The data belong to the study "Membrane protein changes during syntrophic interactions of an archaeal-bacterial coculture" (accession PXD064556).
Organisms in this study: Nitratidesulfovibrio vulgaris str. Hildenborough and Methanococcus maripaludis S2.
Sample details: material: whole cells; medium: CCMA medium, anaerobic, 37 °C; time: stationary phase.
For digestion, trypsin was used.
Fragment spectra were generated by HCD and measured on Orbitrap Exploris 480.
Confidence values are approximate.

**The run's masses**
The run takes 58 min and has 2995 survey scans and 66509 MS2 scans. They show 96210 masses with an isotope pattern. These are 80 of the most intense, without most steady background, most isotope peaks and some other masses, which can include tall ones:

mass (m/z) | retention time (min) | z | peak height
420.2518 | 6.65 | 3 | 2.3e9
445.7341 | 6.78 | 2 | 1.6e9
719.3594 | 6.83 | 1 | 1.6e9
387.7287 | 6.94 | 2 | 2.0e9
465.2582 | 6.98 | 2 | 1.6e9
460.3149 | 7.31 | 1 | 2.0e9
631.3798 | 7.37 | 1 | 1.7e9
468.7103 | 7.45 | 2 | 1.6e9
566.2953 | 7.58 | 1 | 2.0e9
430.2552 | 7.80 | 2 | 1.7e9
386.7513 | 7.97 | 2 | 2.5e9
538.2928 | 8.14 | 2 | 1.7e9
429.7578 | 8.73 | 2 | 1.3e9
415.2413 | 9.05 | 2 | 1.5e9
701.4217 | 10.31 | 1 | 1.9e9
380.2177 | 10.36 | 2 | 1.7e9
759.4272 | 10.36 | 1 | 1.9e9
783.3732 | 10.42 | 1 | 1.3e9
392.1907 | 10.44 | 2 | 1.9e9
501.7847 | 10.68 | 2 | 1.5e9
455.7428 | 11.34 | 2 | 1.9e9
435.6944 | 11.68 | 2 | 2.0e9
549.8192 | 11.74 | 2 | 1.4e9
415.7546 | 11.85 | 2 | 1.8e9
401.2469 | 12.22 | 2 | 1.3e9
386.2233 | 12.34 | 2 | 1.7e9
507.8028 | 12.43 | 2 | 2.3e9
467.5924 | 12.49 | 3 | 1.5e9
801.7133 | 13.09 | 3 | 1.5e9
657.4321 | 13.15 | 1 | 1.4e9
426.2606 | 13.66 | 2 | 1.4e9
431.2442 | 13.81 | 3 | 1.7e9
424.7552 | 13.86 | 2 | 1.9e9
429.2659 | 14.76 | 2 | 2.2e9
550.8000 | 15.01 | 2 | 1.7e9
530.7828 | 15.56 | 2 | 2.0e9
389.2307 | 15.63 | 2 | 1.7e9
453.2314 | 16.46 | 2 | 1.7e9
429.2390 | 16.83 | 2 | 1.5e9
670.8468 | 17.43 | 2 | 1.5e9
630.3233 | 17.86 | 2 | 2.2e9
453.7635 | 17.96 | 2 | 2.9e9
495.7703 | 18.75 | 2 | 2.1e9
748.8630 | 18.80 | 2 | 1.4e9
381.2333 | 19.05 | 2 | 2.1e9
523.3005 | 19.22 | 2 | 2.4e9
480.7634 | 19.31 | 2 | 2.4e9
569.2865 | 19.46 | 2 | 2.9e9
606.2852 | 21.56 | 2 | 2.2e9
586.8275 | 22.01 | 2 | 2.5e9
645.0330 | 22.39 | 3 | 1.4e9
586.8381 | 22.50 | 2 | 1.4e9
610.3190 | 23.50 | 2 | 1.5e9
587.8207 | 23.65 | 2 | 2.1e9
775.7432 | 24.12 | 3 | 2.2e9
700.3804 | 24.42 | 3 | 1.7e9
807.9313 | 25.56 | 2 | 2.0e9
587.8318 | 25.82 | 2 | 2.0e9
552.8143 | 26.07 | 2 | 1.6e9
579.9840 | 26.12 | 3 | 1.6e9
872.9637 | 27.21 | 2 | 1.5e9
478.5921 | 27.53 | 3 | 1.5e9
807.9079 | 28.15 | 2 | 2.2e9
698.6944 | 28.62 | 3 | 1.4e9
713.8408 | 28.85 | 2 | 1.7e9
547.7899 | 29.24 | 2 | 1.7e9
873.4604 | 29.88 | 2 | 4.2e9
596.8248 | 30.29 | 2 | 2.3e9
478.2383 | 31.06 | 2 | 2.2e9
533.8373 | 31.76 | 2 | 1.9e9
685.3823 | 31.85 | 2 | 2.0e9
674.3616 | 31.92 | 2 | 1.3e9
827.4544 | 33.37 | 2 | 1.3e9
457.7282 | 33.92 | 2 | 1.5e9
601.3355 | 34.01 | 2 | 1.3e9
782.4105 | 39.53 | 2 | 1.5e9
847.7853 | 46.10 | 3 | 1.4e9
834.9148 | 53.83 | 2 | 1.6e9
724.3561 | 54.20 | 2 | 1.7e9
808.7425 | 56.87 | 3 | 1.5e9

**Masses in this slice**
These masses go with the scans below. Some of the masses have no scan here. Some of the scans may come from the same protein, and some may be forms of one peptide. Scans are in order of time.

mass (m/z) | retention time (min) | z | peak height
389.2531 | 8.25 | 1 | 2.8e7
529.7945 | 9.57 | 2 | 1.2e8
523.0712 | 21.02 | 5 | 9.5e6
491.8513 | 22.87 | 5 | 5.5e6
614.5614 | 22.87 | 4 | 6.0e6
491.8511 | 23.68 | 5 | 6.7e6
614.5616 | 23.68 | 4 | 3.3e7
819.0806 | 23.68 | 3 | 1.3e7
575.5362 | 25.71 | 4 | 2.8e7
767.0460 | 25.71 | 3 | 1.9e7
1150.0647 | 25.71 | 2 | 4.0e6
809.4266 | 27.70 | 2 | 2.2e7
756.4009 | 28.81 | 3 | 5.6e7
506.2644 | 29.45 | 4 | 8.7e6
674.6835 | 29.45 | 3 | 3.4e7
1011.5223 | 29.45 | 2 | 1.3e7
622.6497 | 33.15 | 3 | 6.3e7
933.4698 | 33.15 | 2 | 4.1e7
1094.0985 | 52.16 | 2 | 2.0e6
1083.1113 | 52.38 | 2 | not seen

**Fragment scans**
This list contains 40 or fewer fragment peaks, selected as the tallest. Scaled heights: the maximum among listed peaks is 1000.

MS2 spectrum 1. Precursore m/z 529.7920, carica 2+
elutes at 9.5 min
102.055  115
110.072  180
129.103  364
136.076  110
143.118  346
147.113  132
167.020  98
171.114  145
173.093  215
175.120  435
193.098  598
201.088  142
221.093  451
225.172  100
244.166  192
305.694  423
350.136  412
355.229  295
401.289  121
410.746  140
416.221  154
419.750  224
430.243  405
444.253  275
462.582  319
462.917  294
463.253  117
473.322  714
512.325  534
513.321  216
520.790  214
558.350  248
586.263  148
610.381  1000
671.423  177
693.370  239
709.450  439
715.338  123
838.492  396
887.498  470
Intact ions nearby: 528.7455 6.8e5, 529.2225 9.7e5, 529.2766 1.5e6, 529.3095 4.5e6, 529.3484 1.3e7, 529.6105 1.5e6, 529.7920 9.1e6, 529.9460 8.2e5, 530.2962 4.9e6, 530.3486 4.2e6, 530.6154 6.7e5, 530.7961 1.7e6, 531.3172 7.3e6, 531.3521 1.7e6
Call: GYEVHGIKR [99%]
Protein: GDP-mannose 4,6-dehydratase (gmd, Q72EX0, Nitratidesulfovibrio vulgaris)
Ion assignments:
- 175.120: y1
- 473.322: y4
- 610.381: y5
- 305.694: y5++
- 709.450: y6
- 355.229: y6++
- 838.492: y7
- 419.750: y7++
- 221.093: b2
- 350.136: b3
- 586.263: b5
- 410.746: y7-H2O++
- 193.098: a2
- 520.790: precursor-H2O++
- 143.118: int. GI-CO
- 171.114: int. GI
- 102.055: E immonium
- 110.072: H immonium
- 136.076: Y immonium

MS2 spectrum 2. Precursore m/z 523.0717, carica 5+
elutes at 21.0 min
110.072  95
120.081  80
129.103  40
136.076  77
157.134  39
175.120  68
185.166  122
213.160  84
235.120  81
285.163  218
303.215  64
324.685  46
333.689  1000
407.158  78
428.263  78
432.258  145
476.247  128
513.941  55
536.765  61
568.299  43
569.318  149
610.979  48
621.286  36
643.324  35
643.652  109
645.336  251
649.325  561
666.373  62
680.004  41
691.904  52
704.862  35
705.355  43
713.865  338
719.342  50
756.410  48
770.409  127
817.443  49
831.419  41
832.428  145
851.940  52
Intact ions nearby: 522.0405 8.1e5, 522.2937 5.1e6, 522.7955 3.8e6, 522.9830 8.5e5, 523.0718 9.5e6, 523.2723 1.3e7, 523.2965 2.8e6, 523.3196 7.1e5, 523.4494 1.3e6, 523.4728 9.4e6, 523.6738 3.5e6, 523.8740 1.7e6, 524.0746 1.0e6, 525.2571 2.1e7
Call: RASLFNTDRIDHLYQDPHEKR [99%]
Protein: GDP-mannose 4,6-dehydratase (gmd, Q72EX0, Nitratidesulfovibrio vulgaris)
Ion assignments:
- 175.120: y1
- 303.215: y2
- 432.258: y3
- 569.318: y4
- 285.163: y4++
- 666.373: y5
- 333.689: y5++
- 536.765: y8++
- 428.263: b4
- 645.336: b11++
- 713.865: b12++
- 476.247: b12+++
- 770.409: b13++
- 513.941: b13+++
- 851.940: b14++
- 568.299: b14+++
- 610.979: b15+++
- 649.325: b16+++
- 324.685: y5-H2O++
- 704.862: b12-H2O++
- 705.355: b12-NH3++
- 235.120: int. PH
- 407.158: int. YQD
- 110.072: H immonium
- 120.081: F immonium
- 136.076: Y immonium

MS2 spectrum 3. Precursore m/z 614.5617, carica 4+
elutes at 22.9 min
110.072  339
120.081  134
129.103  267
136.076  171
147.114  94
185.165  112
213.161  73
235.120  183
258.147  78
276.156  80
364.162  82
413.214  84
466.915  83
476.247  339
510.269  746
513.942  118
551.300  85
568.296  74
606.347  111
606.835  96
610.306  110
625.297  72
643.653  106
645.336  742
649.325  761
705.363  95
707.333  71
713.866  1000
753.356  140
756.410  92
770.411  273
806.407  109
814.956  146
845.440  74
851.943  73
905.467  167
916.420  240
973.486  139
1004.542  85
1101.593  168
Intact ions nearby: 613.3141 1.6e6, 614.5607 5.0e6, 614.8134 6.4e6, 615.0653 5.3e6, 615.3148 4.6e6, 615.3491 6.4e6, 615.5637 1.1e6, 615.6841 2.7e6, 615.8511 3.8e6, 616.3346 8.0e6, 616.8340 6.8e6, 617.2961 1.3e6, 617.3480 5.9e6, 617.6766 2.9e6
Compared with scan 2, this peptide measures about 156.10 Da lighter. The peaks in common include scan 2's b11++, b12++, b12+++, b13++, b13+++, b14++, b14+++ and b16+++. Moved by the same mass: that scan's y2 to 147.114 (y1 here), y3 to 276.156 (y2 here), y4 to 413.214 (y3 here), y5 to 510.269 (y4 here).
Call: RASLFNTDRIDHLYQDPHEK [90%]
Protein: GDP-mannose 4,6-dehydratase (gmd, Q72EX0, Nitratidesulfovibrio vulgaris)
Ion assignments:
- 147.114: y1
- 276.156: y2
- 413.214: y3
- 510.269: y4
- 625.297: y5
- 753.356: y6
- 916.420: y7
- 645.336: b11++
- 713.866: b12++
- 476.247: b12+++
- 770.411: b13++
- 513.942: b13+++
- 851.943: b14++
- 568.296: b14+++
- 973.486: b16++
- 649.325: b16+++
- 129.103: y1-H2O
- 258.147: y2-H2O
- 610.306: precursor-NH3++++
- 235.120: int. PH
- 364.162: int. PHE
- 110.072: H immonium
- 120.081: F immonium
- 136.076: Y immonium

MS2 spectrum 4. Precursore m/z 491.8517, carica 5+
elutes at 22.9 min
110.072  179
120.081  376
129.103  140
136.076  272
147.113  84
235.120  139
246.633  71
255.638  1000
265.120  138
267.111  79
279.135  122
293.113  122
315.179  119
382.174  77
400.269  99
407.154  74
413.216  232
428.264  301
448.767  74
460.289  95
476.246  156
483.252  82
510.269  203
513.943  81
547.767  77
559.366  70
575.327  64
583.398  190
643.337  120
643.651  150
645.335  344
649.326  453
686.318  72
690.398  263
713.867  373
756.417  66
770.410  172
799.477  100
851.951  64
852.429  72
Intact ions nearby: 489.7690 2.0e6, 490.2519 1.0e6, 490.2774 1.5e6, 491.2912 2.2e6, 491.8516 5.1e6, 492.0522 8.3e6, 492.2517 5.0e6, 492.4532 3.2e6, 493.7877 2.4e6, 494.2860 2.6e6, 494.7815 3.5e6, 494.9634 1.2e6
Same neutral mass as scan 3, in a different charge state and at about the same time. The peaks in common include scan 3's b12++, b12+++, b13++, b13+++, b16+++, y1, y3 and y4.
Call: RASLFNTDRIDHLYQDPHEK [99%]
Protein: GDP-mannose 4,6-dehydratase (gmd, Q72EX0, Nitratidesulfovibrio vulgaris)
Ion assignments:
- 147.113: y1
- 413.216: y3
- 510.269: y4
- 255.638: y4++
- 315.179: b3
- 428.264: b4
- 575.327: b5
- 645.335: b11++
- 713.867: b12++
- 476.246: b12+++
- 770.410: b13++
- 513.943: b13+++
- 649.326: b16+++
- 129.103: y1-H2O
- 246.633: y4-H2O++
- 400.269: a4
- 235.120: int. PH
- 267.111: int. HE
- 110.072: H immonium
- 120.081: F immonium
- 136.076: Y immonium

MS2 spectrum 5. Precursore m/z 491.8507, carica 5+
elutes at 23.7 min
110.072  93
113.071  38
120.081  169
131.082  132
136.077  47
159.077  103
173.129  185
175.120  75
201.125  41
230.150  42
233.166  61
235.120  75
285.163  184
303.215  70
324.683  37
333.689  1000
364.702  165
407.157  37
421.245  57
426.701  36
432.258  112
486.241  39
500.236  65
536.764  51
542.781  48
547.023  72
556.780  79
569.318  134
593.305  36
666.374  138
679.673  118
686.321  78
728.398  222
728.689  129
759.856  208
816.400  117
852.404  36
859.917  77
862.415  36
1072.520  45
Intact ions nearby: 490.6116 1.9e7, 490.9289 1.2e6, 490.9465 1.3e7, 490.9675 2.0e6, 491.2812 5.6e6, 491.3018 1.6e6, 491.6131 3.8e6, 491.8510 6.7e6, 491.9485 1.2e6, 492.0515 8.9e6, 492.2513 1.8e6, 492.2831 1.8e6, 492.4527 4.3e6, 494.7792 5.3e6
Against scan 2, this peptide measures about 156.11 Da lighter. The peaks in common include scan 2's y1, y2, y3, y4, y4++, y5, y5++ and y8++.
Call: ASLFNTDRIDHLYQDPHEKR [99%]
Protein: GDP-mannose 4,6-dehydratase (gmd, Q72EX0, Nitratidesulfovibrio vulgaris)
Ion assignments:
- 175.120: y1
- 303.215: y2
- 432.258: y3
- 569.318: y4
- 285.163: y4++
- 666.374: y5
- 333.689: y5++
- 1072.520: y8
- 536.764: y8++
- 593.305: y9++
- 679.673: y16+++
- 728.689: y17+++
- 159.077: b2
- 324.683: y5-H2O++
- 131.082: a2
- 173.129: int. SL-CO
- 201.125: int. SL
- 235.120: int. PH
- 407.157: int. YQD
- 110.072: H immonium
- 120.081: F immonium
- 136.077: Y immonium

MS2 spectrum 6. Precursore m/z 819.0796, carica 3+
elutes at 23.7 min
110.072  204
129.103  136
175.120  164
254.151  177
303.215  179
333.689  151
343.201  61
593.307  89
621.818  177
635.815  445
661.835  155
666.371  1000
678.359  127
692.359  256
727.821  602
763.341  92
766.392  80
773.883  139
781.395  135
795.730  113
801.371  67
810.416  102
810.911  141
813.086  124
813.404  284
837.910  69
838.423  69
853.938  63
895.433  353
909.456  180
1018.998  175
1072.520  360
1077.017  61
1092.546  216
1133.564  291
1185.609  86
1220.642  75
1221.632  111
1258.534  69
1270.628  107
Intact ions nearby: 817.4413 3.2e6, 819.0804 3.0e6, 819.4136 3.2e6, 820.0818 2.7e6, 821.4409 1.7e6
The same neutral mass as scan 5, in a different charge state and at about the same time. Shared peaks include that scan's y1, y2, y5, y5++, y8 and y9++.
Call: ASLFNTDRIDHLYQDPHEKR [99%]
Protein: GDP-mannose 4,6-dehydratase (gmd, Q72EX0, Nitratidesulfovibrio vulgaris)
Ion assignments:
- 175.120: y1
- 303.215: y2
- 666.371: y5
- 333.689: y5++
- 781.395: y6
- 909.456: y7
- 1072.520: y8
- 1185.609: y9
- 593.307: y9++
- 661.835: y10++
- 853.938: y13++
- 1018.998: y16++
- 1092.546: y17++
- 766.392: y18+++
- 1133.564: b10
- 1270.628: b11
- 635.815: b11++
- 692.359: b12++
- 773.883: b13++
- 837.910: b14++
- 895.433: b15++
- 1077.017: b18++
- 254.151: b3-H2O
- 813.404: precursor-NH3+++
- 110.072: H immonium

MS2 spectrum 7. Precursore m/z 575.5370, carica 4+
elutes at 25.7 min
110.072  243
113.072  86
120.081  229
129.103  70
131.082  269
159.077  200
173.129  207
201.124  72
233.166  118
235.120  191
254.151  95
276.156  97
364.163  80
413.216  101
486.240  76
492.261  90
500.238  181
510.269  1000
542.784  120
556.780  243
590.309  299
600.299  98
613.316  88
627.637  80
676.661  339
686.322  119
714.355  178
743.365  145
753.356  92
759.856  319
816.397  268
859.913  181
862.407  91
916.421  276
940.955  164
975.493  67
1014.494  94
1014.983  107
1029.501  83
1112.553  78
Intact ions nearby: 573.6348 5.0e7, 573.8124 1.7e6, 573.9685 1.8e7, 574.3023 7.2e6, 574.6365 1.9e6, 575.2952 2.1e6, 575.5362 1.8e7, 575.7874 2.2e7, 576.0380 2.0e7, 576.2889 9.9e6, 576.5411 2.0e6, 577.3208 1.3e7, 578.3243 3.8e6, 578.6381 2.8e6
Against scan 6, this peptide measures about 156.10 Da lighter. Shifted by that mass, divided by the ion's charge: that scan's y5 to 510.269 (y4 here), y7 to 753.356 (y6 here), y8 to 916.421 (y7 here), y9 to 1029.501 (y8 here), y16++ to 940.955 (y15++ here).
Call: ASLFNTDRIDHLYQDPHEK [99%]
Protein: GDP-mannose 4,6-dehydratase (gmd, Q72EX0, Nitratidesulfovibrio vulgaris)
Ion assignments:
- 276.156: y2
- 413.216: y3
- 510.269: y4
- 753.356: y6
- 916.421: y7
- 1029.501: y8
- 940.955: y15++
- 627.637: y15+++
- 1014.494: y16++
- 676.661: y16+++
- 714.355: y17+++
- 743.365: y18+++
- 159.077: b2
- 129.103: y1-H2O
- 492.261: y4-H2O
- 254.151: b3-H2O
- 131.082: a2
- 173.129: int. SL-CO
- 201.124: int. SL
- 235.120: int. PH
- 364.163: int. PHE
- 110.072: H immonium
- 120.081: F immonium

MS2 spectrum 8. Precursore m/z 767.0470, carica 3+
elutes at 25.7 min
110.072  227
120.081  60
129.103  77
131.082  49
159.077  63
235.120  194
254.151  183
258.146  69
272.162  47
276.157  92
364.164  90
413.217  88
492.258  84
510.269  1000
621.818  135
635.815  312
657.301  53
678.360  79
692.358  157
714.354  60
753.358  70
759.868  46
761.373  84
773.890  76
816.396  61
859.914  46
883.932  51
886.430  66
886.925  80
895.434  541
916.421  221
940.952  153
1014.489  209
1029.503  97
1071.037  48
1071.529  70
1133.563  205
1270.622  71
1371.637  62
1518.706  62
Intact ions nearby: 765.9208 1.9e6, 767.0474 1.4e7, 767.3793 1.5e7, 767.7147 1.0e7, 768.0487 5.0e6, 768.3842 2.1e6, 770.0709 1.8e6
Same neutral mass as scan 7, in a different charge state and at about the same time. Shared peaks include that scan's y3, y4, y6, y7, y8, y15++, y16++ and y17+++.
Call: ASLFNTDRIDHLYQDPHEK [99%]
Protein: GDP-mannose 4,6-dehydratase (gmd, Q72EX0, Nitratidesulfovibrio vulgaris)
Ion assignments:
- 276.157: y2
- 413.217: y3
- 510.269: y4
- 753.358: y6
- 916.421: y7
- 1029.503: y8
- 883.932: y14++
- 940.952: y15++
- 1014.489: y16++
- 1071.037: y17++
- 714.354: y17+++
- 159.077: b2
- 272.162: b3
- 1133.563: b10
- 1270.622: b11
- 635.815: b11++
- 692.358: b12++
- 773.890: b13++
- 895.434: b15++
- 129.103: y1-H2O
- 258.146: y2-H2O
- 492.258: y4-H2O
- 254.151: b3-H2O
- 886.430: b15-H2O++
- 886.925: b15-NH3++
- 131.082: a2
- 761.373: precursor-NH3+++
- 235.120: int. PH
- 364.164: int. PHE
- 110.072: H immonium
- 120.081: F immonium
- 1071.529: y17++ iso1

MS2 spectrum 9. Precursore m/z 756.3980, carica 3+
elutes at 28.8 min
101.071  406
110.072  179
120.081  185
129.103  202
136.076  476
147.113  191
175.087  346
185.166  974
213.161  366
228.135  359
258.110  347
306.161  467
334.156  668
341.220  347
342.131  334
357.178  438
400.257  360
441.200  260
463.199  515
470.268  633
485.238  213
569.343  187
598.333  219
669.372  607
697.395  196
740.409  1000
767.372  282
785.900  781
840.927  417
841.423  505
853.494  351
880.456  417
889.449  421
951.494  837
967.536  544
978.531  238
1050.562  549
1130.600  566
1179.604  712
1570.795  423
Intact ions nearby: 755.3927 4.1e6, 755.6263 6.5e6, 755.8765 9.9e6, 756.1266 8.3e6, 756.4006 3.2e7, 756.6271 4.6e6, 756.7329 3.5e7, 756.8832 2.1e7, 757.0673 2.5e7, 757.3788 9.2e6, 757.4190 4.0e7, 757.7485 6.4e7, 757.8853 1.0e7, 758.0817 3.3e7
Call: IVQEVQPDEVYNLAAQSHVK [99%]
Protein: GDP-mannose 4,6-dehydratase (gmd, Q72EX0, Nitratidesulfovibrio vulgaris)
Ion assignments:
- 147.113: y1
- 598.333: y5
- 669.372: y6
- 740.409: y7
- 853.494: y8
- 967.536: y9
- 1130.600: y10
- 1570.795: y14
- 785.900: y14++
- 213.161: b2
- 341.220: b3
- 470.268: b4
- 697.395: b6
- 129.103: y1-H2O
- 840.927: y15-H2O++
- 841.423: y15-NH3++
- 185.166: a2
- 228.135: int. VQ
- 258.110: int. QE
- 342.131: int. PDE
- 357.178: int. VQE
- 441.200: int. PDEV
- 485.238: int. QEVQ
- 101.071: Q immonium
- 110.072: H immonium
- 136.076: Y immonium
Likely interfering peptide: FWEVALDDHPGVK [z=2] - b2 334.156, y4 400.257, b3 463.199, y7 767.372, y8 880.456, y9 951.494, y10 1050.562, y11 1179.604

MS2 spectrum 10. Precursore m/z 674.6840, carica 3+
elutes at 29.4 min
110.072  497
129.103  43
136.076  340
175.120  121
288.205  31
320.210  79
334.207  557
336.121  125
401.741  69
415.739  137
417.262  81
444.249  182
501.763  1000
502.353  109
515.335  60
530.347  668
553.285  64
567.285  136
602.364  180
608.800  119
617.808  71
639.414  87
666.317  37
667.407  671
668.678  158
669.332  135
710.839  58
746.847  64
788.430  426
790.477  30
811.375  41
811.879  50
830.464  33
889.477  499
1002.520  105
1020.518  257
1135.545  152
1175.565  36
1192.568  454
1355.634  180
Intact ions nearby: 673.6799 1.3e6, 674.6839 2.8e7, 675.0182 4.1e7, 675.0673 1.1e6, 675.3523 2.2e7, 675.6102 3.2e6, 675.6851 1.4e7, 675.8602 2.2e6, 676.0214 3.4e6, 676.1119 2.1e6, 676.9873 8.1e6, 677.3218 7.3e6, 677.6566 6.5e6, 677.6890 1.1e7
Call: RFILHYGDMTDASNLIR [99%]
Protein: GDP-mannose 4,6-dehydratase (gmd, Q72EX0, Nitratidesulfovibrio vulgaris)
Ion assignments:
- 175.120: y1
- 288.205: y2
- 515.335: y4
- 602.364: y5
- 788.430: y7
- 889.477: y8
- 1020.518: y9
- 1135.545: y10
- 1192.568: y11
- 1355.634: y12
- 746.847: y13++
- 417.262: b3
- 530.347: b4
- 667.407: b5
- 334.207: b5++
- 830.464: b6
- 415.739: b6++
- 444.249: b7++
- 1002.520: b8
- 501.763: b8++
- 567.285: b9++
- 617.808: b10++
- 710.839: b12++
- 811.375: b14++
- 608.800: b10-H2O++
- 666.317: b11-H2O++
- 502.353: a4
- 639.414: a5
- 668.678: precursor-H2O+++
- 336.121: int. YGD
- 110.072: H immonium
- 136.076: Y immonium
- 811.879: b14++ iso1

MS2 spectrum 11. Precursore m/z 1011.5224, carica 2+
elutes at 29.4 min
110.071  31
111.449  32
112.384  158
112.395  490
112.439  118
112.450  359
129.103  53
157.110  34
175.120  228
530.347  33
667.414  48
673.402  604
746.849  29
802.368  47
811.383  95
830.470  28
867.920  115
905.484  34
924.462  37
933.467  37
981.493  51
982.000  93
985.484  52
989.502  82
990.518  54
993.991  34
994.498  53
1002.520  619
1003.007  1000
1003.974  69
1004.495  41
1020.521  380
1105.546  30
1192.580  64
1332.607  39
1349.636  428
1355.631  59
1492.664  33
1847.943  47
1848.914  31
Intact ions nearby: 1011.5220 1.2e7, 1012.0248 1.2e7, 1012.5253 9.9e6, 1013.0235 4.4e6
The same neutral mass as scan 10, at another charge and at about the same time. Recurring here: that scan's b4, b6, b8, b14++, y1, y9, y12 and y13++.
Call: RFILHYGDMTDASNLIR [99%]
Protein: GDP-mannose 4,6-dehydratase (gmd, Q72EX0, Nitratidesulfovibrio vulgaris)
Ion assignments:
- 175.120: y1
- 673.402: y6
- 1020.521: y9
- 1355.631: y12
- 746.849: y13++
- 933.467: y16++
- 530.347: b4
- 830.470: b6
- 1002.520: b8
- 1349.636: b11
- 811.383: b14++
- 867.920: b15++
- 924.462: b16++
- 157.110: y1-H2O
- 1848.914: y16-NH3
- 985.484: b8-NH3
- 1332.607: b11-NH3
- 802.368: b14-H2O++
- 1003.007: precursor-NH3++
- 110.071: H immonium

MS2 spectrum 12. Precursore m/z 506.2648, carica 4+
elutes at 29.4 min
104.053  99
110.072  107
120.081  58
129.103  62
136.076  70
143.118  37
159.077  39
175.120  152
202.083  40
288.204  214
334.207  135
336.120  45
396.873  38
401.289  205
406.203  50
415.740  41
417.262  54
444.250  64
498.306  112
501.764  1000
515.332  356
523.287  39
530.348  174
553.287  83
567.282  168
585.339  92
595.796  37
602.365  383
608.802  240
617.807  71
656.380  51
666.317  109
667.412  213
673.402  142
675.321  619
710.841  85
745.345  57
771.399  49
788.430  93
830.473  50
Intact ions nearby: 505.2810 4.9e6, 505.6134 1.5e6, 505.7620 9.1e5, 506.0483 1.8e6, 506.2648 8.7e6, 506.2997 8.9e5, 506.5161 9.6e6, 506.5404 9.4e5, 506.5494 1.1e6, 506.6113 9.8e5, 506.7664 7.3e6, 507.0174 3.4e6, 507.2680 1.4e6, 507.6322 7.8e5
Same neutral mass as scan 10, at another charge and at about the same time. The peaks in common include scan 10's b9++, b10++, b12++, y1, y2, y4, y5 and y7.
Call: RFILHYGDMTDASNLIR [99%]
Protein: GDP-mannose 4,6-dehydratase (gmd, Q72EX0, Nitratidesulfovibrio vulgaris)
Ion assignments:
- 175.120: y1
- 288.204: y2
- 401.289: y3
- 515.332: y4
- 602.365: y5
- 673.402: y6
- 788.430: y7
- 417.262: b3
- 530.348: b4
- 667.412: b5
- 334.207: b5++
- 830.473: b6
- 415.740: b6++
- 444.250: b7++
- 501.764: b8++
- 567.282: b9++
- 617.807: b10++
- 675.321: b11++
- 710.841: b12++
- 498.306: y4-NH3
- 585.339: y5-NH3
- 656.380: y6-NH3
- 771.399: y7-NH3
- 608.802: b10-H2O++
- 666.317: b11-H2O++
- 745.345: b13-H2O++
- 159.077: int. AS
- 202.083: int. SN
- 336.120: int. YGD
- 104.053: M immonium
- 110.072: H immonium
- 120.081: F immonium
- 136.076: Y immonium

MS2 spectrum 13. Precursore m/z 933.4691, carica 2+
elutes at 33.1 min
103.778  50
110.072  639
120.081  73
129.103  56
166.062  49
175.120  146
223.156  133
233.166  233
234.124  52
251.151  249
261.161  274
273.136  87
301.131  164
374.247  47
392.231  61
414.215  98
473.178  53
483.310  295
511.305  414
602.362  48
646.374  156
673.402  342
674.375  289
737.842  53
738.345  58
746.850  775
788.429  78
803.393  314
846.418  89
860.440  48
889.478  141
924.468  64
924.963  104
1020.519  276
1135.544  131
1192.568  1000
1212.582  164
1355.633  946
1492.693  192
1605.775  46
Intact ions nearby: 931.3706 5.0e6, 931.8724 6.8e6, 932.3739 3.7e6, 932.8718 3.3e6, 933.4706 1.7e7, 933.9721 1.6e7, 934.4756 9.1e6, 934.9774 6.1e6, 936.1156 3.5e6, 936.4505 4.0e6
Compared with scan 12, this peptide measures about 156.11 Da lighter. Recurring here: scan 12's y1, y5, y6 and y7. Moved by the same mass: that scan's b3 to 261.161 (b2 here), b4 to 374.247 (b3 here), b5 to 511.305 (b4 here), b6 to 674.375 (b5 here).
Call: FILHYGDMTDASNLIR [99%]
Protein: GDP-mannose 4,6-dehydratase (gmd, Q72EX0, Nitratidesulfovibrio vulgaris)
Ion assignments:
- 175.120: y1
- 602.362: y5
- 673.402: y6
- 788.429: y7
- 889.478: y8
- 1020.519: y9
- 1135.544: y10
- 1192.568: y11
- 1355.633: y12
- 1492.693: y13
- 746.850: y13++
- 1605.775: y14
- 803.393: y14++
- 261.161: b2
- 374.247: b3
- 511.305: b4
- 674.375: b5
- 846.418: b7
- 737.842: y13-H2O++
- 233.166: a2
- 483.310: a4
- 646.374: a5
- 924.468: precursor-H2O++
- 924.963: precursor-NH3++
- 223.156: int. LH-CO
- 251.151: int. LH
- 273.136: int. HY-CO
- 301.131: int. HY
- 414.215: int. LHY
- 473.178: int. HYGD
- 110.072: H immonium
- 120.081: F immonium
- 738.345: y13-H2O++ iso1

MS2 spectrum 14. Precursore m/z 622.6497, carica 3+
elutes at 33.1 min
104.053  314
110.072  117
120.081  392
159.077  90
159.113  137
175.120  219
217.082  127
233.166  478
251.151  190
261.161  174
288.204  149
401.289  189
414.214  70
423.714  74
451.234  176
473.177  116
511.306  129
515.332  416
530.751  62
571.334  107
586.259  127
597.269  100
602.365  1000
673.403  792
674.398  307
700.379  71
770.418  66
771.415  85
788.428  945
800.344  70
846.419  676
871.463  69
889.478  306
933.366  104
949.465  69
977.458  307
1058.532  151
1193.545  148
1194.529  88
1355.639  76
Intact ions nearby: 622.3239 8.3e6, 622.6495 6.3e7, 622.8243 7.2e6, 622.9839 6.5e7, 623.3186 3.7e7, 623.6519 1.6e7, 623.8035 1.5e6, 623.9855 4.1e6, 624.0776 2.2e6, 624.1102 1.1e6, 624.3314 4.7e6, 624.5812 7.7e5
Same neutral mass as scan 13, in a different charge state and at about the same time. Recurring here: scan 13's b4, b7, y1, y5, y6, y7, y8 and y12.
Call: FILHYGDMTDASNLIR [99%]
Protein: GDP-mannose 4,6-dehydratase (gmd, Q72EX0, Nitratidesulfovibrio vulgaris)
Ion assignments:
- 175.120: y1
- 288.204: y2
- 401.289: y3
- 515.332: y4
- 602.365: y5
- 673.403: y6
- 788.428: y7
- 889.478: y8
- 1355.639: y12
- 261.161: b2
- 511.306: b4
- 846.419: b7
- 423.714: b7++
- 977.458: b8
- 1193.545: b10
- 597.269: b10++
- 770.418: y7-H2O
- 871.463: y8-H2O
- 530.751: b9-H2O++
- 233.166: a2
- 949.465: a8
- 159.077: int. AS
- 217.082: int. TD
- 251.151: int. LH
- 414.214: int. LHY
- 473.177: int. HYGD
- 104.053: M immonium
- 110.072: H immonium
- 120.081: F immonium

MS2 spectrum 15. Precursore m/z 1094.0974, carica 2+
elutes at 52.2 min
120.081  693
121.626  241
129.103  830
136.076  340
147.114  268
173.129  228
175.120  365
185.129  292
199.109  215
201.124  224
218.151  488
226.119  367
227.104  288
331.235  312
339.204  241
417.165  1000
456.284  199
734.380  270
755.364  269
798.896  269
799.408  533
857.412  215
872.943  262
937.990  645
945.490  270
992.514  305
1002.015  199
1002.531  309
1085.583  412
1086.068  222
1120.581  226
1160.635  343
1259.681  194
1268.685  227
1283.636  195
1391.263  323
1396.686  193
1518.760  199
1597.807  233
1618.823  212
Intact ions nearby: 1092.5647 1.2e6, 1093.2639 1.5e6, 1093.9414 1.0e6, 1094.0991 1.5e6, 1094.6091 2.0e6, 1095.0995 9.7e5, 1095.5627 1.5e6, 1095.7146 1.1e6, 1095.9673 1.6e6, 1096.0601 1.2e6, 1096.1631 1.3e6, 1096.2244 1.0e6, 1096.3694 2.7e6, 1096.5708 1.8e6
Call: ALITGITGQDGAYLAEFLLAK plus a sodium ion in place of a proton (+21.982 Da), site not determined [90%]
Protein: GDP-mannose 4,6-dehydratase (gmd, Q72EX0, Nitratidesulfovibrio vulgaris)
Ion assignments:
- 147.114: y1
- 218.151: y2
- 331.235: y3
- 1618.823: y15
- 945.490: y18++
- 1002.015: y19++
- 185.129: b2
- 456.284: b5
- 992.514: b10
- 1120.581: b12
- 1283.636: b13
- 129.103: y1-H2O
- 201.124: y2-NH3
- 1085.583: precursor-NH3++
- 120.081: F immonium
- 136.076: Y immonium

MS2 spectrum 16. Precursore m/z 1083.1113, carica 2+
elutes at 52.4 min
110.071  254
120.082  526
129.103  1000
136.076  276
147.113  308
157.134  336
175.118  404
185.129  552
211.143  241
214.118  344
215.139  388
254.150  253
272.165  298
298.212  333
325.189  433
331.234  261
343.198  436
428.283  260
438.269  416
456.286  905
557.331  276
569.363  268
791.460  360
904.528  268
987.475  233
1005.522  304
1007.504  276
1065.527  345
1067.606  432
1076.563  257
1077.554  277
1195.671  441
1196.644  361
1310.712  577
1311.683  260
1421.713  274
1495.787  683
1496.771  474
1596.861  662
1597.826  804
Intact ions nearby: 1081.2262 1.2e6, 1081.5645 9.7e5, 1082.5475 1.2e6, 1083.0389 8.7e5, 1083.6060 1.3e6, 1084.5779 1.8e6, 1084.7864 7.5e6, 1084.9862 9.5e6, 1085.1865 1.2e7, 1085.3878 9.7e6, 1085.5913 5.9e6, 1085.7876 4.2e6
Compared with scan 15, the neutral mass is about 21.97 Da lighter. Shared peaks include scan 15's b2, b5, y1 and y3.
Call: ALITGITGQDGAYLAEFLLAK [90%]
Protein: GDP-mannose 4,6-dehydratase (gmd, Q72EX0, Nitratidesulfovibrio vulgaris)
Ion assignments:
- 147.113: y1
- 331.234: y3
- 791.460: y7
- 1067.606: y9
- 1195.671: y11
- 1310.712: y12
- 1495.787: y14
- 185.129: b2
- 298.212: b3
- 456.286: b5
- 569.363: b6
- 129.103: y1-H2O
- 1421.713: y13-NH3
- 438.269: b5-H2O
- 157.134: a2
- 428.283: a5
- 215.139: int. IT
- 120.082: F immonium
- 136.076: Y immonium

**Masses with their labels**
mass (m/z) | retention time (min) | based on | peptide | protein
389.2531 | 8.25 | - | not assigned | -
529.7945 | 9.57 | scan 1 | GYEVHGIKR | gmd
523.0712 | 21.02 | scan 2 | RASLFNTDRIDHLYQDPHEKR | gmd
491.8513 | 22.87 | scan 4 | RASLFNTDRIDHLYQDPHEK | gmd
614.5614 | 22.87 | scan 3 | RASLFNTDRIDHLYQDPHEK | gmd
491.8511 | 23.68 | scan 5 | ASLFNTDRIDHLYQDPHEKR | gmd
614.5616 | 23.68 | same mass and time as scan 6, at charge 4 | ASLFNTDRIDHLYQDPHEKR | gmd
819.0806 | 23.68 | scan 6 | ASLFNTDRIDHLYQDPHEKR | gmd
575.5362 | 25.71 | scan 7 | ASLFNTDRIDHLYQDPHEK | gmd
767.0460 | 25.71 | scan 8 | ASLFNTDRIDHLYQDPHEK | gmd
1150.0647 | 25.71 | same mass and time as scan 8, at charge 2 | ASLFNTDRIDHLYQDPHEK | gmd
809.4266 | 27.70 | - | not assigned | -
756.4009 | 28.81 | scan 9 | IVQEVQPDEVYNLAAQSHVK | gmd
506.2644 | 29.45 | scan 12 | RFILHYGDMTDASNLIR | gmd
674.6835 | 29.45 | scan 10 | RFILHYGDMTDASNLIR | gmd
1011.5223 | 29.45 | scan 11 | RFILHYGDMTDASNLIR | gmd
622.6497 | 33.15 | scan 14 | FILHYGDMTDASNLIR | gmd
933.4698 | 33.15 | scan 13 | FILHYGDMTDASNLIR | gmd
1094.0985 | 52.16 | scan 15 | ALITGITGQDGAYLAEFLLAK plus a sodium ion in place of a proton (+21.982 Da), site not determined | gmd
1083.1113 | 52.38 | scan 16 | ALITGITGQDGAYLAEFLLAK | gmd

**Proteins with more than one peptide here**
- Scans 1, 2, 3, 4, 5, 6, 7, 8, 9, 10, 11, 12, 13, 14, 15 and 16: 9 peptides of GDP-mannose 4,6-dehydratase (gmd, Q72EX0, Nitratidesulfovibrio vulgaris). These scans cover residues 4-54 and 56-92 of its 381 residues.